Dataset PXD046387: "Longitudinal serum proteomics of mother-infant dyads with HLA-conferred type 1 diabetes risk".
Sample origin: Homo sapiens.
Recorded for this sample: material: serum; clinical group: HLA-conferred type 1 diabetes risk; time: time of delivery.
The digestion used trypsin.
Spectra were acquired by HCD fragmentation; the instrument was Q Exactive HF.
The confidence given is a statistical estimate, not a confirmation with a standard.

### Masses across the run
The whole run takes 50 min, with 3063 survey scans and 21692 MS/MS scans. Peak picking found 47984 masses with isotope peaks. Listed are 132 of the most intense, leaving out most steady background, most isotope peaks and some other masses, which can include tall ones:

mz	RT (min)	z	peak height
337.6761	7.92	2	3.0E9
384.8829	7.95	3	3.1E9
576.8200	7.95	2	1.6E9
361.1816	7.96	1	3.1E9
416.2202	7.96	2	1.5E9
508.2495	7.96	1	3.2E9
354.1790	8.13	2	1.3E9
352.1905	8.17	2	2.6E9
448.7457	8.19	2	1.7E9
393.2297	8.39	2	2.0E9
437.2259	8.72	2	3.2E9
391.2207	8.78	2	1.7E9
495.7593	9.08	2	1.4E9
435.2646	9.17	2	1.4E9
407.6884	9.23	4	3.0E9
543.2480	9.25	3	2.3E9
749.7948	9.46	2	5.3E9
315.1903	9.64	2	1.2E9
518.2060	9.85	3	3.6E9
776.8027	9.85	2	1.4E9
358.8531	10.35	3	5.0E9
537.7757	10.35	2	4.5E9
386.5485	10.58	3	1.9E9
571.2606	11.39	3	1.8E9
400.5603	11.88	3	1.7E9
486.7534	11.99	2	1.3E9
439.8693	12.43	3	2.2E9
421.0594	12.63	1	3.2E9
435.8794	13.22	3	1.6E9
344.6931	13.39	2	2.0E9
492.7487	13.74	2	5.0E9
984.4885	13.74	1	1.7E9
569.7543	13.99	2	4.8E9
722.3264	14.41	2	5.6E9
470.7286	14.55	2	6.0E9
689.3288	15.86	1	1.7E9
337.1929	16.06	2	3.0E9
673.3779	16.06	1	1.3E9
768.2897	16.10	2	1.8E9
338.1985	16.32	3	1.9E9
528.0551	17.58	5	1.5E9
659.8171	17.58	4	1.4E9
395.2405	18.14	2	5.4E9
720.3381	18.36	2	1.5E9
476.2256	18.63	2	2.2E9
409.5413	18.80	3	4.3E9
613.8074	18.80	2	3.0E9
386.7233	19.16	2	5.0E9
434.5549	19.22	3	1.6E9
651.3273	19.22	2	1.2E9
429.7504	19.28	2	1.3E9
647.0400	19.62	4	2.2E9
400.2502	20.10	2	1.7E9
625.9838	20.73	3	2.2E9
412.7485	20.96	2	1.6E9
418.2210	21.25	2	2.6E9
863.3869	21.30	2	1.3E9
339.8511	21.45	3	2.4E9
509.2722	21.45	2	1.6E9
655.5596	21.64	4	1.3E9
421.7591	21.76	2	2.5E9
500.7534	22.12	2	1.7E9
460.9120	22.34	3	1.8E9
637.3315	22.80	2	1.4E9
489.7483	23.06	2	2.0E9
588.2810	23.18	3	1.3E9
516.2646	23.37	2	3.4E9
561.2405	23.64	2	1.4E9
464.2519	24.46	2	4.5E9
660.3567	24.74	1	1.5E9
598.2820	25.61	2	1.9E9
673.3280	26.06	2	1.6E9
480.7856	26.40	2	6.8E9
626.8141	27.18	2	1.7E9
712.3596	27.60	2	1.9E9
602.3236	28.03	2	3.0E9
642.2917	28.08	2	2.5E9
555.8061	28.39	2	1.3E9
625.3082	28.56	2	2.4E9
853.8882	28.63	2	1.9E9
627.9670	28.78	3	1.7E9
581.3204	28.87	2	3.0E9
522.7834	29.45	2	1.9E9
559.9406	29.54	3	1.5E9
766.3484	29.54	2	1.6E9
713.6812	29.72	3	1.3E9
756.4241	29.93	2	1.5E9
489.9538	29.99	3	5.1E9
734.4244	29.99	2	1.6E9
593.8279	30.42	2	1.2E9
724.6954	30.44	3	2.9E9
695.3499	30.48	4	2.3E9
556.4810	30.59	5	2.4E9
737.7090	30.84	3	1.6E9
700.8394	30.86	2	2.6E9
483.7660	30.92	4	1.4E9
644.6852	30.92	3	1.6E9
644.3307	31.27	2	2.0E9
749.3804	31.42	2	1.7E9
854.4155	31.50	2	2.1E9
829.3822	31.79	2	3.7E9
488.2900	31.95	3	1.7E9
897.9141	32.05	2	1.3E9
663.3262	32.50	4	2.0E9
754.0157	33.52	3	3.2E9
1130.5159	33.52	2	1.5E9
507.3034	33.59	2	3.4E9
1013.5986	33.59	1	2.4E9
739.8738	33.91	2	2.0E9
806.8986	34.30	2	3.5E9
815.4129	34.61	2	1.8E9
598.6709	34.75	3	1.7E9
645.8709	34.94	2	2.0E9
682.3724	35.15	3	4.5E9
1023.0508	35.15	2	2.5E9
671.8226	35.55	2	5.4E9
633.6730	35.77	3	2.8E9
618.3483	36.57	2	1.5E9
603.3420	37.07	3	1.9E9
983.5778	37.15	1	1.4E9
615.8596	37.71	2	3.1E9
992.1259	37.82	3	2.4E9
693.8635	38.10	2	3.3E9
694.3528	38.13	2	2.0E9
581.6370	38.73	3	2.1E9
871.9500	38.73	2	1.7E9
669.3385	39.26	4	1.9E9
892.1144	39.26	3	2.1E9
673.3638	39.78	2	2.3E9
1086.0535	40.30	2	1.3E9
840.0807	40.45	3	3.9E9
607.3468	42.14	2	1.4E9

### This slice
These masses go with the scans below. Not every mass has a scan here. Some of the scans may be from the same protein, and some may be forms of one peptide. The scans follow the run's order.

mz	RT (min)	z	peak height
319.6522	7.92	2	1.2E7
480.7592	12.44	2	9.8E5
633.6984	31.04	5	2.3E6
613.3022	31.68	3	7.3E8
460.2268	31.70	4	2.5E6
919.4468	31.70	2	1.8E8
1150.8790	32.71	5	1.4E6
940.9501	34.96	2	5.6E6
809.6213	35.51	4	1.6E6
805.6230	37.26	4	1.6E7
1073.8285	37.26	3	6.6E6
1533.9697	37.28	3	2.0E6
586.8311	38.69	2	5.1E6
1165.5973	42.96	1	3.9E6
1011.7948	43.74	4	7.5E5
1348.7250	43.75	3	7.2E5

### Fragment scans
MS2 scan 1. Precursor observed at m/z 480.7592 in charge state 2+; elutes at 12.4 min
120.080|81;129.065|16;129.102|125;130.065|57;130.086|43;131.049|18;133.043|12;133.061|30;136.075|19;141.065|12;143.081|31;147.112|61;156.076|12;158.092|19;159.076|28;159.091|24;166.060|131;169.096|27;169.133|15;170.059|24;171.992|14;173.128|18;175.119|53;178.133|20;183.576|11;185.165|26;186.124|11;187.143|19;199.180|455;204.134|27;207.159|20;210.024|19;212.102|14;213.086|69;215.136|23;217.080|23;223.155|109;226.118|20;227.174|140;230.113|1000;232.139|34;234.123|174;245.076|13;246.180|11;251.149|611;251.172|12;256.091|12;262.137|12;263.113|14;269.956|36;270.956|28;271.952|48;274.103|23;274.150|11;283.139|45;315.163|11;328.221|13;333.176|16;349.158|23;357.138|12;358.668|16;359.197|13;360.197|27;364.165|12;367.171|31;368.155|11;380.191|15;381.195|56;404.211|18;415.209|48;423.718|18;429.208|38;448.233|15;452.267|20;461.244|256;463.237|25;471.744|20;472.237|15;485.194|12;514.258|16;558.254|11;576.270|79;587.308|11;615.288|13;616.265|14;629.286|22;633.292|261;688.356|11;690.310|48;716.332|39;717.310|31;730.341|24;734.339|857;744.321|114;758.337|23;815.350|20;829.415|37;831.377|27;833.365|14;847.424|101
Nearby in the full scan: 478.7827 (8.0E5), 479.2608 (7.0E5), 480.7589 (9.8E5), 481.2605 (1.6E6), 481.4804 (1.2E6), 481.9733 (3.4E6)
Best hit: LLTGDTQGR [firm, 99%]
From: Alpha-1B-glycoprotein (A1BG, P04217)
Matched peaks: 175.12 (y1); 232.14 (y2); 360.20 (y3); 461.24 (y4); 576.27 (y5); 633.29 (y6); 734.34 (y7); 847.42 (y8); 227.17 (b2); 328.22 (b3); 158.09 (y1-17); 558.25 (y5-18); 616.27 (y6-17); 716.33 (y7-18); 717.31 (y7-17); 358.67 (y7-18^2); 829.42 (y8-18); 415.21 (y8-18^2); 199.18 (a2); 256.09 (int TGD-18); 274.10 (int TGD)

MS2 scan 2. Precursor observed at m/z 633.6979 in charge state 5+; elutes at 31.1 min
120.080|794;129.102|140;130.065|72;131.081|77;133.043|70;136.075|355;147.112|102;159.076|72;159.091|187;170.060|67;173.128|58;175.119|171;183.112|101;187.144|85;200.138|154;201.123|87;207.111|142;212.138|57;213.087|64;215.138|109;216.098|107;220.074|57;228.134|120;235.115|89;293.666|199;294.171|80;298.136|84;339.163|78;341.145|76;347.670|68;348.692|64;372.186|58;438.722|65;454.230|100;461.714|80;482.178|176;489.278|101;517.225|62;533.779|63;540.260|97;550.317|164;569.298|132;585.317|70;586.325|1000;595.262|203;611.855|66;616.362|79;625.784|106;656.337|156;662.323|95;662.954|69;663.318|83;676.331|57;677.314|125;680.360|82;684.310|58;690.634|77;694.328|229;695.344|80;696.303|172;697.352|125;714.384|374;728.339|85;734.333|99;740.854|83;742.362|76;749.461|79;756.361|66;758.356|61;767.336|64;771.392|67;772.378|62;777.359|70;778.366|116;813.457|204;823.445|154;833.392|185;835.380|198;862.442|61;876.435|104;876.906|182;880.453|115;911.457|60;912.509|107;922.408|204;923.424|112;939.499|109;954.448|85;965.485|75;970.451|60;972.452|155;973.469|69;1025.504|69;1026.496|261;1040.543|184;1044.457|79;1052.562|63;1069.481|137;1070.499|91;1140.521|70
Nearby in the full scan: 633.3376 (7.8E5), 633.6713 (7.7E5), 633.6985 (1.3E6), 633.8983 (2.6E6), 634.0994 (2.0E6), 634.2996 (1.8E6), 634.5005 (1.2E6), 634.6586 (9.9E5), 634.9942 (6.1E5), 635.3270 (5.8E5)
Best hit: C(+57.02)SPHLVLSALTSDNHGATYAFSGTHYW(+15.99)R [speculative, 35%]
From: Hemopexin (HPX, P02790), if the peptide is right
Matched peaks: 175.12 (y1); 540.26 (y3); 677.31 (y4); 339.16 (y4^2); 778.37 (y5); 835.38 (y6); 922.41 (y7); 461.71 (y7^2); 1069.48 (y8); 1140.52 (y9); 696.30 (y18^3); 482.18 (b4); 595.26 (b5); 298.14 (b5^2); 694.33 (b6); 347.67 (b6^2); 965.49 (b9); 777.36 (b22^3); 676.33 (b6-18); 876.44 (b8-18); 438.72 (b8-18^2); 133.04 (a1); 220.07 (a2); 120.08 (Imm-F); 136.08 (Imm-Y); 159.09 (Imm-W)

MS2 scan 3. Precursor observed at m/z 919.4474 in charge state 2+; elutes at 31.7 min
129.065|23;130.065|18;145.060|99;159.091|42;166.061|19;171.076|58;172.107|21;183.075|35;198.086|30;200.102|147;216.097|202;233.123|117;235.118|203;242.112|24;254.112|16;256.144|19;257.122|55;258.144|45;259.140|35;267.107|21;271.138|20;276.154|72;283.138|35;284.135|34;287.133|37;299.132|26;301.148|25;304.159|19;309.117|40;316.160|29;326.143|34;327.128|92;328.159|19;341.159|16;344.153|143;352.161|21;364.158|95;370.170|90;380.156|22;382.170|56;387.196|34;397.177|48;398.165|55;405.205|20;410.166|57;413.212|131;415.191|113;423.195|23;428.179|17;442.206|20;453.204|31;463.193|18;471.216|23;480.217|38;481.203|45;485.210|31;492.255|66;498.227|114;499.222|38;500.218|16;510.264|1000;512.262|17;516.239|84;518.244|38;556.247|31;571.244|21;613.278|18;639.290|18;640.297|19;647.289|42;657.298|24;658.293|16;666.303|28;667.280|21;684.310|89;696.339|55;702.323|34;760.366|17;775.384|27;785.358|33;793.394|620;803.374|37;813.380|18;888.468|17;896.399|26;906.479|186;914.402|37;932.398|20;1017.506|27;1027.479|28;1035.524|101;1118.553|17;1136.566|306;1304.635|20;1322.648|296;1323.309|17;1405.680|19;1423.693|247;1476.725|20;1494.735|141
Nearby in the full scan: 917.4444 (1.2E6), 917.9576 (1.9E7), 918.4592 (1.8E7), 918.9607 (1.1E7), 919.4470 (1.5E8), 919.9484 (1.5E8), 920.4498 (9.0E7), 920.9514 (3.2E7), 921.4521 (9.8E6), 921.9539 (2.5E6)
Best hit: SGAQATWTELPWPHEK [firm, 99%]
From: Hemopexin (HPX, P02790)
Matched peaks: 276.15 (y2); 413.21 (y3); 510.26 (y4); 696.34 (y5); 793.39 (y6); 906.48 (y7); 1035.52 (y8); 1136.57 (y9); 1322.65 (y10); 1423.69 (y11); 1494.74 (y12); 145.06 (b2); 216.10 (b3); 344.15 (b4); 415.19 (b5); 516.24 (b6); 702.32 (b7); 932.40 (b9); 258.14 (y2-18); 492.26 (y4-18); 775.38 (y6-18); 888.47 (y7-18); 1017.51 (y8-18); 1118.55 (y9-18); 1304.64 (y10-18); 1405.68 (y11-18); 1476.73 (y12-18); 198.09 (b3-18); 326.14 (b4-18); 327.13 (b4-17); 397.18 (b5-18); 398.17 (b5-17); 498.23 (b6-18); 684.31 (b7-18); 785.36 (b8-18); 914.40 (b9-18); 1027.48 (b10-18); 316.16 (a4); 387.20 (a5); 129.07 (int GA); 172.11 (int AQ-28); 200.10 (int AQ); 235.12 (int PH); 257.12 (int GAQ); 267.11 (int HE); 271.14 (int AQA); 283.14 (int QAT-18); 301.15 (int QAT); 328.16 (int GAQA); 364.16 (int PHE); 647.29 (int PWPHE); 159.09 (Imm-W)

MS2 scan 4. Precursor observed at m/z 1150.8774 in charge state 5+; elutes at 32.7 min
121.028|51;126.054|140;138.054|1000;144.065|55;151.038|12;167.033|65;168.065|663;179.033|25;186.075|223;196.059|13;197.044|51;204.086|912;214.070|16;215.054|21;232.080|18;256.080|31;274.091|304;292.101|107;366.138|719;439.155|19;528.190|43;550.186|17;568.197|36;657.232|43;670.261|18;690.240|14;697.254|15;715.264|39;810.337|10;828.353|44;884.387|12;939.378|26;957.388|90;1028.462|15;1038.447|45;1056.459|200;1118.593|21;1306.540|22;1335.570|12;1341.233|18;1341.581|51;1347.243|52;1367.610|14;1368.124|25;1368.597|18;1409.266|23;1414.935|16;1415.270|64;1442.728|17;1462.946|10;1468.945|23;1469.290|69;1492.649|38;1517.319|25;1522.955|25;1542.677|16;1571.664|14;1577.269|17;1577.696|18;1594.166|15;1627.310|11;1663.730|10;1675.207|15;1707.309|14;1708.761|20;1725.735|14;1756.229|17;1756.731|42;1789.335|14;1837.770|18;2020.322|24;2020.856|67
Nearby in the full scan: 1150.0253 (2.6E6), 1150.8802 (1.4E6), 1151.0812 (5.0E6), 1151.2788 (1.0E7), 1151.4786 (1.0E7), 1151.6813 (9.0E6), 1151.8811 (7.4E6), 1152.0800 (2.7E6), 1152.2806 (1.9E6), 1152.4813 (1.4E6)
Best hit: EGDHEFLEVPEAQEDVEATFPVHQPGN(+1913.68)YSC(+57.02)SYR [good, 90%]
From: Alpha-1B-glycoprotein (A1BG, P04217)
Matched peaks: 439.16 (b4); 568.20 (b5); 715.26 (b6); 828.35 (b7); 957.39 (b8); 1056.46 (b9); 1725.74 (b15); 1367.61 (b24^2); 550.19 (b5-18); 697.25 (b6-18); 810.34 (b7-18); 939.38 (b8-18); 1038.45 (b9-18); 1335.57 (b12-18); 1492.65 (b27-18^2); 1028.46 (a9); 138.05 (oxonium HexNAc fragment); 144.07 (oxonium HexNAc fragment); 168.07 (oxonium HexNAc-2H2O); 186.08 (oxonium HexNAc-H2O); 204.09 (oxonium HexNAc); 274.09 (oxonium NeuAc-H2O); 292.10 (oxonium NeuAc); 366.14 (oxonium HexHexNAc); 528.19 (oxonium Hex2HexNAc); 657.23 (oxonium HexHexNAcNeuAc); 1347.24 (Y1^3); 1414.94 (Y2^3); 1468.95 (Y3^3); 670.26 (int PEAQED); 1415.27 (Y2^3 iso1); 1469.29 (Y3^3 iso1)

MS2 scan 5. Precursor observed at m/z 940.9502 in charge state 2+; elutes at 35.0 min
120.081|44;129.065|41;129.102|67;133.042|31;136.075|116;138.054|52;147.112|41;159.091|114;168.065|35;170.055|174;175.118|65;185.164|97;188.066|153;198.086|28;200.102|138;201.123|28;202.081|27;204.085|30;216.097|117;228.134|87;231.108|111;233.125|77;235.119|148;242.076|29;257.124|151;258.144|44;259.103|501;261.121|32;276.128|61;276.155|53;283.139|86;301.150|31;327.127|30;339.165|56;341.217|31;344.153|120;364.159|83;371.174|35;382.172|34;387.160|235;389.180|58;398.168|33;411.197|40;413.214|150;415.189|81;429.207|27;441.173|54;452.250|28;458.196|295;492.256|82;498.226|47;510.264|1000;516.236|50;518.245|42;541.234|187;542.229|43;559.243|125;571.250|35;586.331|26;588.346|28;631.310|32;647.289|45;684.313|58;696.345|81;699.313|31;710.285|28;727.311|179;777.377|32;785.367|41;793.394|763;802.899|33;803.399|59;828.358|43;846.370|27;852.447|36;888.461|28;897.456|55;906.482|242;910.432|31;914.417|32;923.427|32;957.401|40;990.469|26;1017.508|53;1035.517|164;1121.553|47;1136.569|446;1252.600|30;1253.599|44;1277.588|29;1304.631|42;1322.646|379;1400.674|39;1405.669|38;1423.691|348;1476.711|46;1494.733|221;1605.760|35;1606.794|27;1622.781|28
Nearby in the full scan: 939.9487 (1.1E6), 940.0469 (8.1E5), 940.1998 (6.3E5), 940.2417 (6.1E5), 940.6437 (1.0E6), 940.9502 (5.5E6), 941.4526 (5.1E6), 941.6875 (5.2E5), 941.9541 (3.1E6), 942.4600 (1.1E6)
Relative to scan 3, this peptide measures about 43.01 Da heavier. Shared peaks include that scan's y5, y6, y7, y8, y9, y10, y11 and y12. Shifted by that mass: that scan's b2 to 188.07, b3 to 259.10, b4 to 387.16, b5 to 458.20, b6 to 559.24.
Best hit: (+43.01)-SGAQATWTELPWPHEK [good, 90%]
From: Hemopexin (HPX, P02790)
Matched peaks: 147.11 (y1); 276.16 (y2); 413.21 (y3); 510.26 (y4); 696.35 (y5); 793.39 (y6); 906.48 (y7); 1035.52 (y8); 1136.57 (y9); 1322.65 (y10); 1423.69 (y11); 1494.73 (y12); 1622.78 (y13); 188.07 (b2); 259.10 (b3); 387.16 (b4); 458.20 (b5); 559.24 (b6); 846.37 (b8); 129.10 (y1-18); 258.14 (y2-18); 492.26 (y4-18); 888.46 (y7-18); 1017.51 (y8-18); 1304.63 (y10-18); 1405.67 (y11-18); 1476.71 (y12-18); 802.90 (y13-18^2); 170.06 (b2-18); 441.17 (b5-17); 541.23 (b6-18); 727.31 (b7-18); 828.36 (b8-18); 957.40 (b9-18); 231.11 (a3); 129.07 (int GA); 200.10 (int AQ); 235.12 (int PH); 257.12 (int GAQ); 283.14 (int QAT-18); 301.15 (int QAT); 364.16 (int PHE); 389.18 (int TWT); 518.25 (int PWPH); 647.29 (int PWPHE); 159.09 (Imm-W); 803.40 (y13-18^2 iso1)

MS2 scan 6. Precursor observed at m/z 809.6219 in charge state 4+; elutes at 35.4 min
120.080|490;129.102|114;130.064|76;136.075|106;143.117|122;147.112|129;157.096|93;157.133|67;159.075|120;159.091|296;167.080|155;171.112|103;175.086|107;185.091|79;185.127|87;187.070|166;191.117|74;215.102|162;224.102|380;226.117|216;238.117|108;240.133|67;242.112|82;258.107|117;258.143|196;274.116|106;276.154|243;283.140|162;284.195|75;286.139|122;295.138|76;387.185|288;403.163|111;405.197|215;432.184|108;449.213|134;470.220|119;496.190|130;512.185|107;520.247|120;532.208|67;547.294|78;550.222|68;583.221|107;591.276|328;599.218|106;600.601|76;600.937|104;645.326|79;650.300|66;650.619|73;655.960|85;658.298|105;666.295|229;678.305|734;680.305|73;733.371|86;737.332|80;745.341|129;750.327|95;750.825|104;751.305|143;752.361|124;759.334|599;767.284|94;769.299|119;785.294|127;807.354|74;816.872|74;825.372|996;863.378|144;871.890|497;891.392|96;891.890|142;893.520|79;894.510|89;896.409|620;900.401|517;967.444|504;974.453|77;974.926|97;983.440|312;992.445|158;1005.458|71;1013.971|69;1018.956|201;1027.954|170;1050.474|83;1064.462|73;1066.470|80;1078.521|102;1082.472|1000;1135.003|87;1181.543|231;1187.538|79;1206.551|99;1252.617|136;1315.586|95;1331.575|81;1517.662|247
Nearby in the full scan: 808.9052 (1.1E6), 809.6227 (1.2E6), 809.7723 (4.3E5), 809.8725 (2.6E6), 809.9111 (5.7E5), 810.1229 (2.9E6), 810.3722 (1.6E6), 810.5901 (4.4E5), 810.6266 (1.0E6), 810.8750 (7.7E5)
Best hit: DGWHSW(+15.99)PIAHQWPQGPSAVDAAFSWEEK [tentative, 40%] or DGW(+15.99)HSWPIAHQWPQGPSAVDAAFSWEEK [speculative, 25%]
The peaks do not settle the modification site.
From: Hemopexin (HPX, P02790), if the peptide is right
Matched peaks, assuming the first: 147.11 (y1); 276.15 (y2); 405.20 (y3); 591.28 (y4); 678.31 (y5); 825.37 (y6); 896.41 (y7); 967.44 (y8); 1082.47 (y9); 1181.54 (y10); 496.19 (b4); 583.22 (b5); 785.29 (b6); 1066.47 (b9); 1331.58 (b11); 666.30 (b11^2); 1517.66 (b12); 759.33 (b12^2); 871.89 (b14^2); 900.40 (b15^2); 600.60 (b15^3); 992.45 (b17^2); 1027.95 (b18^2); 1135.00 (b20^2); 129.10 (y1-18); 258.14 (y2-18); 387.19 (y3-18); 807.35 (y6-18); 1064.46 (y9-18); 767.28 (b6-18); 750.33 (b12-18^2); 750.83 (b12-17^2); 863.38 (b14-17^2); 891.39 (b15-18^2); 891.89 (b15-17^2); 983.44 (b17-18^2); 1018.96 (b18-18^2); 143.12 (int AV-28); 157.10 (int PS-28); 157.13 (int IA-28); 159.08 (int SA); 167.08 (int PS-18); 171.11 (int AV); 185.09 (int PS); 185.13 (int IA); 187.07 (int DA); 215.10 (int VD); 224.10 (int GPS-18); 226.12 (int PQ); 242.11 (int GPS); 258.11 (int DAA); 274.12 (int SW); 283.14 (int PQG); 286.14 (int AVD); 470.22 (int PSAVD); 547.29 (int PIAHQ); 733.37 (int PIAHQW); 120.08 (Imm-F); 159.09 (Imm-W); 600.94 (b15^3 iso1)

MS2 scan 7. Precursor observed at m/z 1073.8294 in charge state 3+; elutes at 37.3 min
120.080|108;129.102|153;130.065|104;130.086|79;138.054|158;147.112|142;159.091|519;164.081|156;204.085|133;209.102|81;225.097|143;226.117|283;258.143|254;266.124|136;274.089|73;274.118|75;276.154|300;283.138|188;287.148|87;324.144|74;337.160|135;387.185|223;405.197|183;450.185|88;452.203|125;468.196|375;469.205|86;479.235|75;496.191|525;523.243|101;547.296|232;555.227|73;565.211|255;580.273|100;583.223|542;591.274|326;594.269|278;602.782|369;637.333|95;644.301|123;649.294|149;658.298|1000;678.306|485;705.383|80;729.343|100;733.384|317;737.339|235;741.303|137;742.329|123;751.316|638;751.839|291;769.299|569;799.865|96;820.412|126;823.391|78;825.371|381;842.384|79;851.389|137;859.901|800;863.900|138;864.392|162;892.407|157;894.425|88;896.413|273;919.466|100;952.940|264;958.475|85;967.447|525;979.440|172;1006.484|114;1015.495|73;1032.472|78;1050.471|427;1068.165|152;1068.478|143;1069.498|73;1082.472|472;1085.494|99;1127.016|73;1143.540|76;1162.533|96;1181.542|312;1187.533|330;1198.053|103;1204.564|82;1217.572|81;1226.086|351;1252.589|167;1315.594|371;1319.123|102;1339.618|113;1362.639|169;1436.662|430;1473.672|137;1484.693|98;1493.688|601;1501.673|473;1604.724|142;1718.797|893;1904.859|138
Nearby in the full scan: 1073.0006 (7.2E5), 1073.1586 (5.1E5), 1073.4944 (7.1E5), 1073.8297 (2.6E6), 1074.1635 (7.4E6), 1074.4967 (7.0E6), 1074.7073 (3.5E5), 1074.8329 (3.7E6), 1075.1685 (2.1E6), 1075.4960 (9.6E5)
Best hit: DGWHSWPIAHQWPQGPSAVDAAFSWEEK [firm, 99%]
From: Hemopexin (HPX, P02790)
Matched peaks: 147.11 (y1); 276.15 (y2); 405.20 (y3); 591.27 (y4); 678.31 (y5); 825.37 (y6); 896.41 (y7); 967.45 (y8); 1082.47 (y9); 1181.54 (y10); 1252.59 (y11); 1339.62 (y12); 1436.66 (y13); 1493.69 (y14); 1718.80 (y16); 859.90 (y16^2); 1904.86 (y17); 952.94 (y17^2); 1085.49 (y19^2); 1226.09 (y22^2); 1319.12 (y23^2); 1362.64 (y24^2); 496.19 (b4); 583.22 (b5); 769.30 (b6); 979.44 (b8); 1050.47 (b9); 1187.53 (b10); 594.27 (b10^2); 1315.59 (b11); 658.30 (b11^2); 1501.67 (b12); 799.87 (b13^2); 863.90 (b14^2); 892.41 (b15^2); 1069.50 (b19^2); 1127.02 (b20^2); 1162.53 (b21^2); 1198.05 (b22^2); 129.10 (y1-18); 130.09 (y1-17); 258.14 (y2-18); 387.19 (y3-18); 1604.72 (y15-17); 851.39 (y16-17^2); 1217.57 (y22-17^2); 565.21 (b5-18); 1032.47 (b9-18); 649.29 (b11-18^2); 742.33 (b12-18^2); 468.20 (a4); 555.23 (a5); 741.30 (a6); 1473.67 (a12); 209.10 (int AH); 225.10 (int HS); 226.12 (int PQ); 266.12 (int HQ); 274.12 (int SW); 283.14 (int PQG); 324.14 (int WH); 337.16 (int AHQ); 452.20 (int HQW); 547.30 (int PIAHQ); 120.08 (Imm-F); 159.09 (Imm-W)

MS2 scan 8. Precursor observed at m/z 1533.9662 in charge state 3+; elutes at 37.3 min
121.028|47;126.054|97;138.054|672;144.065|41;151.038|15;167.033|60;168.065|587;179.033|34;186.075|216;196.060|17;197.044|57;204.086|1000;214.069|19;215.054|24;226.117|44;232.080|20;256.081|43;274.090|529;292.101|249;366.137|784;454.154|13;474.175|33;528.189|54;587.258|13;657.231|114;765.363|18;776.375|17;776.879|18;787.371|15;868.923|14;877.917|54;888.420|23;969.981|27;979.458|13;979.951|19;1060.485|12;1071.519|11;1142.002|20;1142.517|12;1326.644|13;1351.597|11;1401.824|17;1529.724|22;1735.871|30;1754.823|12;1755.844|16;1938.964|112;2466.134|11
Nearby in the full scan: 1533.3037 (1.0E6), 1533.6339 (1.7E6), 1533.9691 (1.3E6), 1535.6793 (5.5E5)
Best hit: ALPQPQNVTSLLGC(+57.02)TH, glycosylated (about 2864 Da of glycan, composition uncertain) [good, 90%]
From: Hemopexin (HPX, P02790)
Matched peaks: 474.18 (y4); 587.26 (y5); 787.37 (y7); 888.42 (y8); 1326.64 (y12); 776.38 (y14^2); 138.05 (oxonium HexNAc fragment); 144.07 (oxonium HexNAc fragment); 168.07 (oxonium HexNAc-2H2O); 186.08 (oxonium HexNAc-H2O); 204.09 (oxonium HexNAc); 366.14 (oxonium HexHexNAc); 528.19 (oxonium Hex2HexNAc); 969.98 (Y1^2); 1071.52 (Y2^2); 1735.87 (Y0); 1938.96 (Y1); 2466.13 (Y4); 226.12 (int PQ); 776.88 (y14^2 iso1)

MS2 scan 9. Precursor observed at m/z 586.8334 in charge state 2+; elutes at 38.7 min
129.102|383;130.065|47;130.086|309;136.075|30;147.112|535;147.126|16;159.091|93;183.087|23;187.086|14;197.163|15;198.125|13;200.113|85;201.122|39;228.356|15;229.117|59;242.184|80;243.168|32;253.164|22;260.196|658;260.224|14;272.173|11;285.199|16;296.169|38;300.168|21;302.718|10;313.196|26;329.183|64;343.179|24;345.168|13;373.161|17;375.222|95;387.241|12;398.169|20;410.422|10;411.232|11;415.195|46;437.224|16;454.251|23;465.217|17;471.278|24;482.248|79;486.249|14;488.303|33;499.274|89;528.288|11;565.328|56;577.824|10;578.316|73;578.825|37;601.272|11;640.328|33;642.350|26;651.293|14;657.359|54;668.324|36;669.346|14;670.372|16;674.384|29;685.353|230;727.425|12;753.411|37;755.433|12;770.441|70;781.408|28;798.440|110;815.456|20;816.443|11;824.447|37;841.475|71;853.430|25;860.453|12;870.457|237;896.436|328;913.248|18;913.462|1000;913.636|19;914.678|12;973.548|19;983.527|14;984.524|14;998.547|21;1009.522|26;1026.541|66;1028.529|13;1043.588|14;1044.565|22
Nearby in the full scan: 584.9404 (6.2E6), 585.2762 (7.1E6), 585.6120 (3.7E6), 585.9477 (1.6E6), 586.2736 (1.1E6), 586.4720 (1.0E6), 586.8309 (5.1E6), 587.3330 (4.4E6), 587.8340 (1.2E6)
Best hit: (+43.01)-RLWWLDLK [good, 90%]
From: Hemopexin (HPX, P02790)
Matched peaks: 147.11 (y1); 260.20 (y2); 375.22 (y3); 488.30 (y4); 674.38 (y5); 860.45 (y6); 973.55 (y7); 200.11 (b1); 313.20 (b2); 499.27 (b3); 685.35 (b4); 343.18 (b4^2); 798.44 (b5); 913.46 (b6); 1026.54 (b7); 129.10 (y1-18); 130.09 (y1-17); 242.18 (y2-18); 243.17 (y2-17); 657.36 (y5-17); 329.18 (y5-17^2); 296.17 (b2-17); 482.25 (b3-17); 668.32 (b4-17); 781.41 (b5-17); 896.44 (b6-17); 1009.52 (b7-17); 285.20 (a2); 471.28 (a3); 770.44 (a5); 998.55 (a7); 577.82 (p-18^2); 578.32 (p-17^2); 201.12 (int LD-28); 229.12 (int LD); 272.17 (int LW-28); 300.17 (int LW); 345.17 (int WW-28); 373.16 (int WW); 415.20 (int WLD); 486.25 (int LWW); 601.27 (int WWLD); 159.09 (Imm-W)

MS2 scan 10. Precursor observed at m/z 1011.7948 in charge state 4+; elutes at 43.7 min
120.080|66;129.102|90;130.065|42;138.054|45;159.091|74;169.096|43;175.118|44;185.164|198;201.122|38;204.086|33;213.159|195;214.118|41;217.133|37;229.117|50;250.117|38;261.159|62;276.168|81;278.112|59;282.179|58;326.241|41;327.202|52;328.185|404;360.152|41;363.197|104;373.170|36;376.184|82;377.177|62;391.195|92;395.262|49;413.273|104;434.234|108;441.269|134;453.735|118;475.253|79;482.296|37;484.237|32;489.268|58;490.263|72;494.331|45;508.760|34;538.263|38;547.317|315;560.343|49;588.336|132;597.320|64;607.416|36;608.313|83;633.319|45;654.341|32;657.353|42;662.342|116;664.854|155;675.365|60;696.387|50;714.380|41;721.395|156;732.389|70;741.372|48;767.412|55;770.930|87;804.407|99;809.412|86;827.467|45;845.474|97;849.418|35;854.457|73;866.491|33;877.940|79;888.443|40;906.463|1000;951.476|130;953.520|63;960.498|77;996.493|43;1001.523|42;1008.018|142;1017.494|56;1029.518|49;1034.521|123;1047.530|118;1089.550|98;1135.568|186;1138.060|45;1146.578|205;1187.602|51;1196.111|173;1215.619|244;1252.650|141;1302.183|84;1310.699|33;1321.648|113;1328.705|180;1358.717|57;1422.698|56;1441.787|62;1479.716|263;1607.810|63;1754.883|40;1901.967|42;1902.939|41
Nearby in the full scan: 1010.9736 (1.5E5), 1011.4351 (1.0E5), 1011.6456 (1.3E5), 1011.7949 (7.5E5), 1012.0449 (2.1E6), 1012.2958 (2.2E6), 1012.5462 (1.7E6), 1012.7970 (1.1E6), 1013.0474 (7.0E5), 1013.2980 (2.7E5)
Best hit: IVDLFSGLDSPAILVLVNYIFFKGTWTQPFDLASTR [firm, 99%]
From: Corticosteroid-binding globulin (SERPINA6, P08185)
Matched peaks: 175.12 (y1); 276.17 (y2); 363.20 (y3); 434.23 (y4); 547.32 (y5); 662.34 (y6); 809.41 (y7); 906.46 (y8); 453.74 (y8^2); 1034.52 (y9); 1135.57 (y10); 1321.65 (y11); 1422.70 (y12); 1479.72 (y13); 1607.81 (y14); 804.41 (y14^2); 1754.88 (y15); 877.94 (y15^2); 951.48 (y16^2); 1008.02 (y17^2); 1089.55 (y18^2); 1146.58 (y19^2); 1196.11 (y20^2); 1252.65 (y21^2); 1302.18 (y22^2); 1358.72 (y23^2); 213.16 (b2); 328.19 (b3); 441.27 (b4); 588.34 (b5); 675.37 (b6); 732.39 (b7); 845.47 (b8); 960.50 (b9); 1047.53 (b10); 1215.62 (b12); 1328.71 (b13); 1441.79 (b14); 1017.49 (y9-17); 508.76 (y9-18^2); 1138.06 (y19-17^2); 1187.60 (y20-17^2); 657.35 (b6-18); 714.38 (b7-18); 827.47 (b8-18); 1029.52 (b10-18); 1310.70 (b13-18); 185.16 (a2); 413.27 (a4); 560.34 (a5); 169.10 (int PA); 201.12 (int DL-28); 214.12 (int VN); 229.12 (int DL); 250.12 (int NY-28); 261.16 (int LF); 278.11 (int NY); 282.18 (int PAI); 326.24 (int ILV); 327.20 (int LVN); 360.15 (int PFD); 373.17 (int SGLD); 376.18 (int DLF); 377.18 (int VNY); 391.20 (int NYI); 395.26 (int PAIL); 475.25 (int VDLF); 490.26 (int LVNY); 494.33 (int PAILV); 538.26 (int NYIF); 607.42 (int PAILVL); 120.08 (Imm-F); 159.09 (Imm-W)

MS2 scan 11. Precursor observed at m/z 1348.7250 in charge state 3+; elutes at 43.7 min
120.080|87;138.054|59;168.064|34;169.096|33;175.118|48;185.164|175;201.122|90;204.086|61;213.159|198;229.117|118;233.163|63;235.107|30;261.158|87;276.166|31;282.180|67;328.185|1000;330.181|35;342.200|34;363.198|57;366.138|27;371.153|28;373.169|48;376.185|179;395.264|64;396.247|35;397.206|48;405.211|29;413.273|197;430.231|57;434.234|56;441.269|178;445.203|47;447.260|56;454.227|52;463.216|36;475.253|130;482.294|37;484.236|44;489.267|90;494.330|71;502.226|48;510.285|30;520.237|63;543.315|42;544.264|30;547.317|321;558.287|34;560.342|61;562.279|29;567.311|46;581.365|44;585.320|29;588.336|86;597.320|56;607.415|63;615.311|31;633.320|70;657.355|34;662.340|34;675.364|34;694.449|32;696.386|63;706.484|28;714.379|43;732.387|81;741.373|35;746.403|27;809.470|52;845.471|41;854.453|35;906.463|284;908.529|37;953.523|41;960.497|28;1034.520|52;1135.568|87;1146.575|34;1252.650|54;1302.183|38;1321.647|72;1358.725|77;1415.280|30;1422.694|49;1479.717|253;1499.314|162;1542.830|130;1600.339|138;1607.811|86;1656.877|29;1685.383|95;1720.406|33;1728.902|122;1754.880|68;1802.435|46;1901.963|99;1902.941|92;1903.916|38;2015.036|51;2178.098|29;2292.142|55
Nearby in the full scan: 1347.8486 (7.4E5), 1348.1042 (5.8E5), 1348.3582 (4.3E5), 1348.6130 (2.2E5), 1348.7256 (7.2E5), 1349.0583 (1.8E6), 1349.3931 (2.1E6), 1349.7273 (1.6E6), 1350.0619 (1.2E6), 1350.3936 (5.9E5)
The same neutral mass as scan 10, in a different charge state and at about the same time. Shared peaks include scan 10's y12, y13, y14, y15, y19^2, y21^2, y22^2 and y23^2.
Best hit: IVDLFSGLDSPAILVLVNYIFFKGTWTQPFDLASTR [firm, 99%]
From: Corticosteroid-binding globulin (SERPINA6, P08185)
Matched peaks: 175.12 (y1); 276.17 (y2); 363.20 (y3); 434.23 (y4); 547.32 (y5); 662.34 (y6); 405.21 (y7^2); 906.46 (y8); 1034.52 (y9); 1135.57 (y10); 1321.65 (y11); 1422.69 (y12); 1479.72 (y13); 1607.81 (y14); 1754.88 (y15); 1901.96 (y16); 2015.04 (y17); 2178.10 (y18); 2292.14 (y19); 1146.58 (y19^2); 1252.65 (y21^2); 1302.18 (y22^2); 1358.73 (y23^2); 1415.28 (y24^2); 1499.31 (y26^2); 1542.83 (y27^2); 1600.34 (y28^2); 1656.88 (y29^2); 1685.38 (y30^2); 1728.90 (y31^2); 1802.44 (y32^2); 213.16 (b2); 328.19 (b3); 441.27 (b4); 588.34 (b5); 675.36 (b6); 732.39 (b7); 845.47 (b8); 960.50 (b9); 1720.41 (y31-17^2); 657.36 (b6-18); 714.38 (b7-18); 185.16 (a2); 413.27 (a4); 560.34 (a5); 169.10 (int PA); 201.12 (int DL-28); 229.12 (int DL); 233.16 (int LF-28); 235.11 (int FS); 261.16 (int LF); 282.18 (int PAI); 371.15 (int DSPA); 373.17 (int SGLD); 376.19 (int DLF); 395.26 (int PAIL); 463.22 (int DLFS); 475.25 (int VDLF); 494.33 (int PAILV); 607.42 (int PAILVL); 120.08 (Imm-F)

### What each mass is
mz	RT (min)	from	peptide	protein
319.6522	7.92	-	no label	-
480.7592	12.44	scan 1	LLTGDTQGR	A1BG
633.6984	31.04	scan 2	C(+57.02)SPHLVLSALTSDNHGATYAFSGTHYW(+15.99)R (only a guess)	HPX, if the peptide is right
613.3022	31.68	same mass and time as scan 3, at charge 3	SGAQATWTELPWPHEK	HPX
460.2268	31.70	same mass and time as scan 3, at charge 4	SGAQATWTELPWPHEK	HPX
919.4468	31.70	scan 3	SGAQATWTELPWPHEK	HPX
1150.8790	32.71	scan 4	EGDHEFLEVPEAQEDVEATFPVHQPGN(+1913.68)YSC(+57.02)SYR	A1BG
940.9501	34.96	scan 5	(+43.01)-SGAQATWTELPWPHEK	HPX
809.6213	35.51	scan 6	DGWHSW(+15.99)PIAHQWPQGPSAVDAAFSWEEK (only a guess)	HPX, if the peptide is right
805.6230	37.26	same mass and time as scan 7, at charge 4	DGWHSWPIAHQWPQGPSAVDAAFSWEEK	HPX
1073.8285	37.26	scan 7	DGWHSWPIAHQWPQGPSAVDAAFSWEEK	HPX
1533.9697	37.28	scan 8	ALPQPQNVTSLLGC(+57.02)TH plus an N-glycan near 2864 Da; its composition is open	HPX
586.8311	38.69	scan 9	(+43.01)-RLWWLDLK	HPX
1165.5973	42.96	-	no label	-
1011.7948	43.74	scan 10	IVDLFSGLDSPAILVLVNYIFFKGTWTQPFDLASTR	SERPINA6
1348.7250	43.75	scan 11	IVDLFSGLDSPAILVLVNYIFFKGTWTQPFDLASTR	SERPINA6

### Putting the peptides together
- Scans 1 and 4: 2 peptides of Alpha-1B-glycoprotein (A1BG, P04217). These scans cover residues 82-90 and 153-185 of its 495 residues.
- Scans 3, 5, 7, 8 and 9: 4 peptides of Hemopexin (HPX, P02790). These scans cover residues 290-317, 379-402 and 447-462 of its 462 residues. Scans 2 and 6 may belong here too.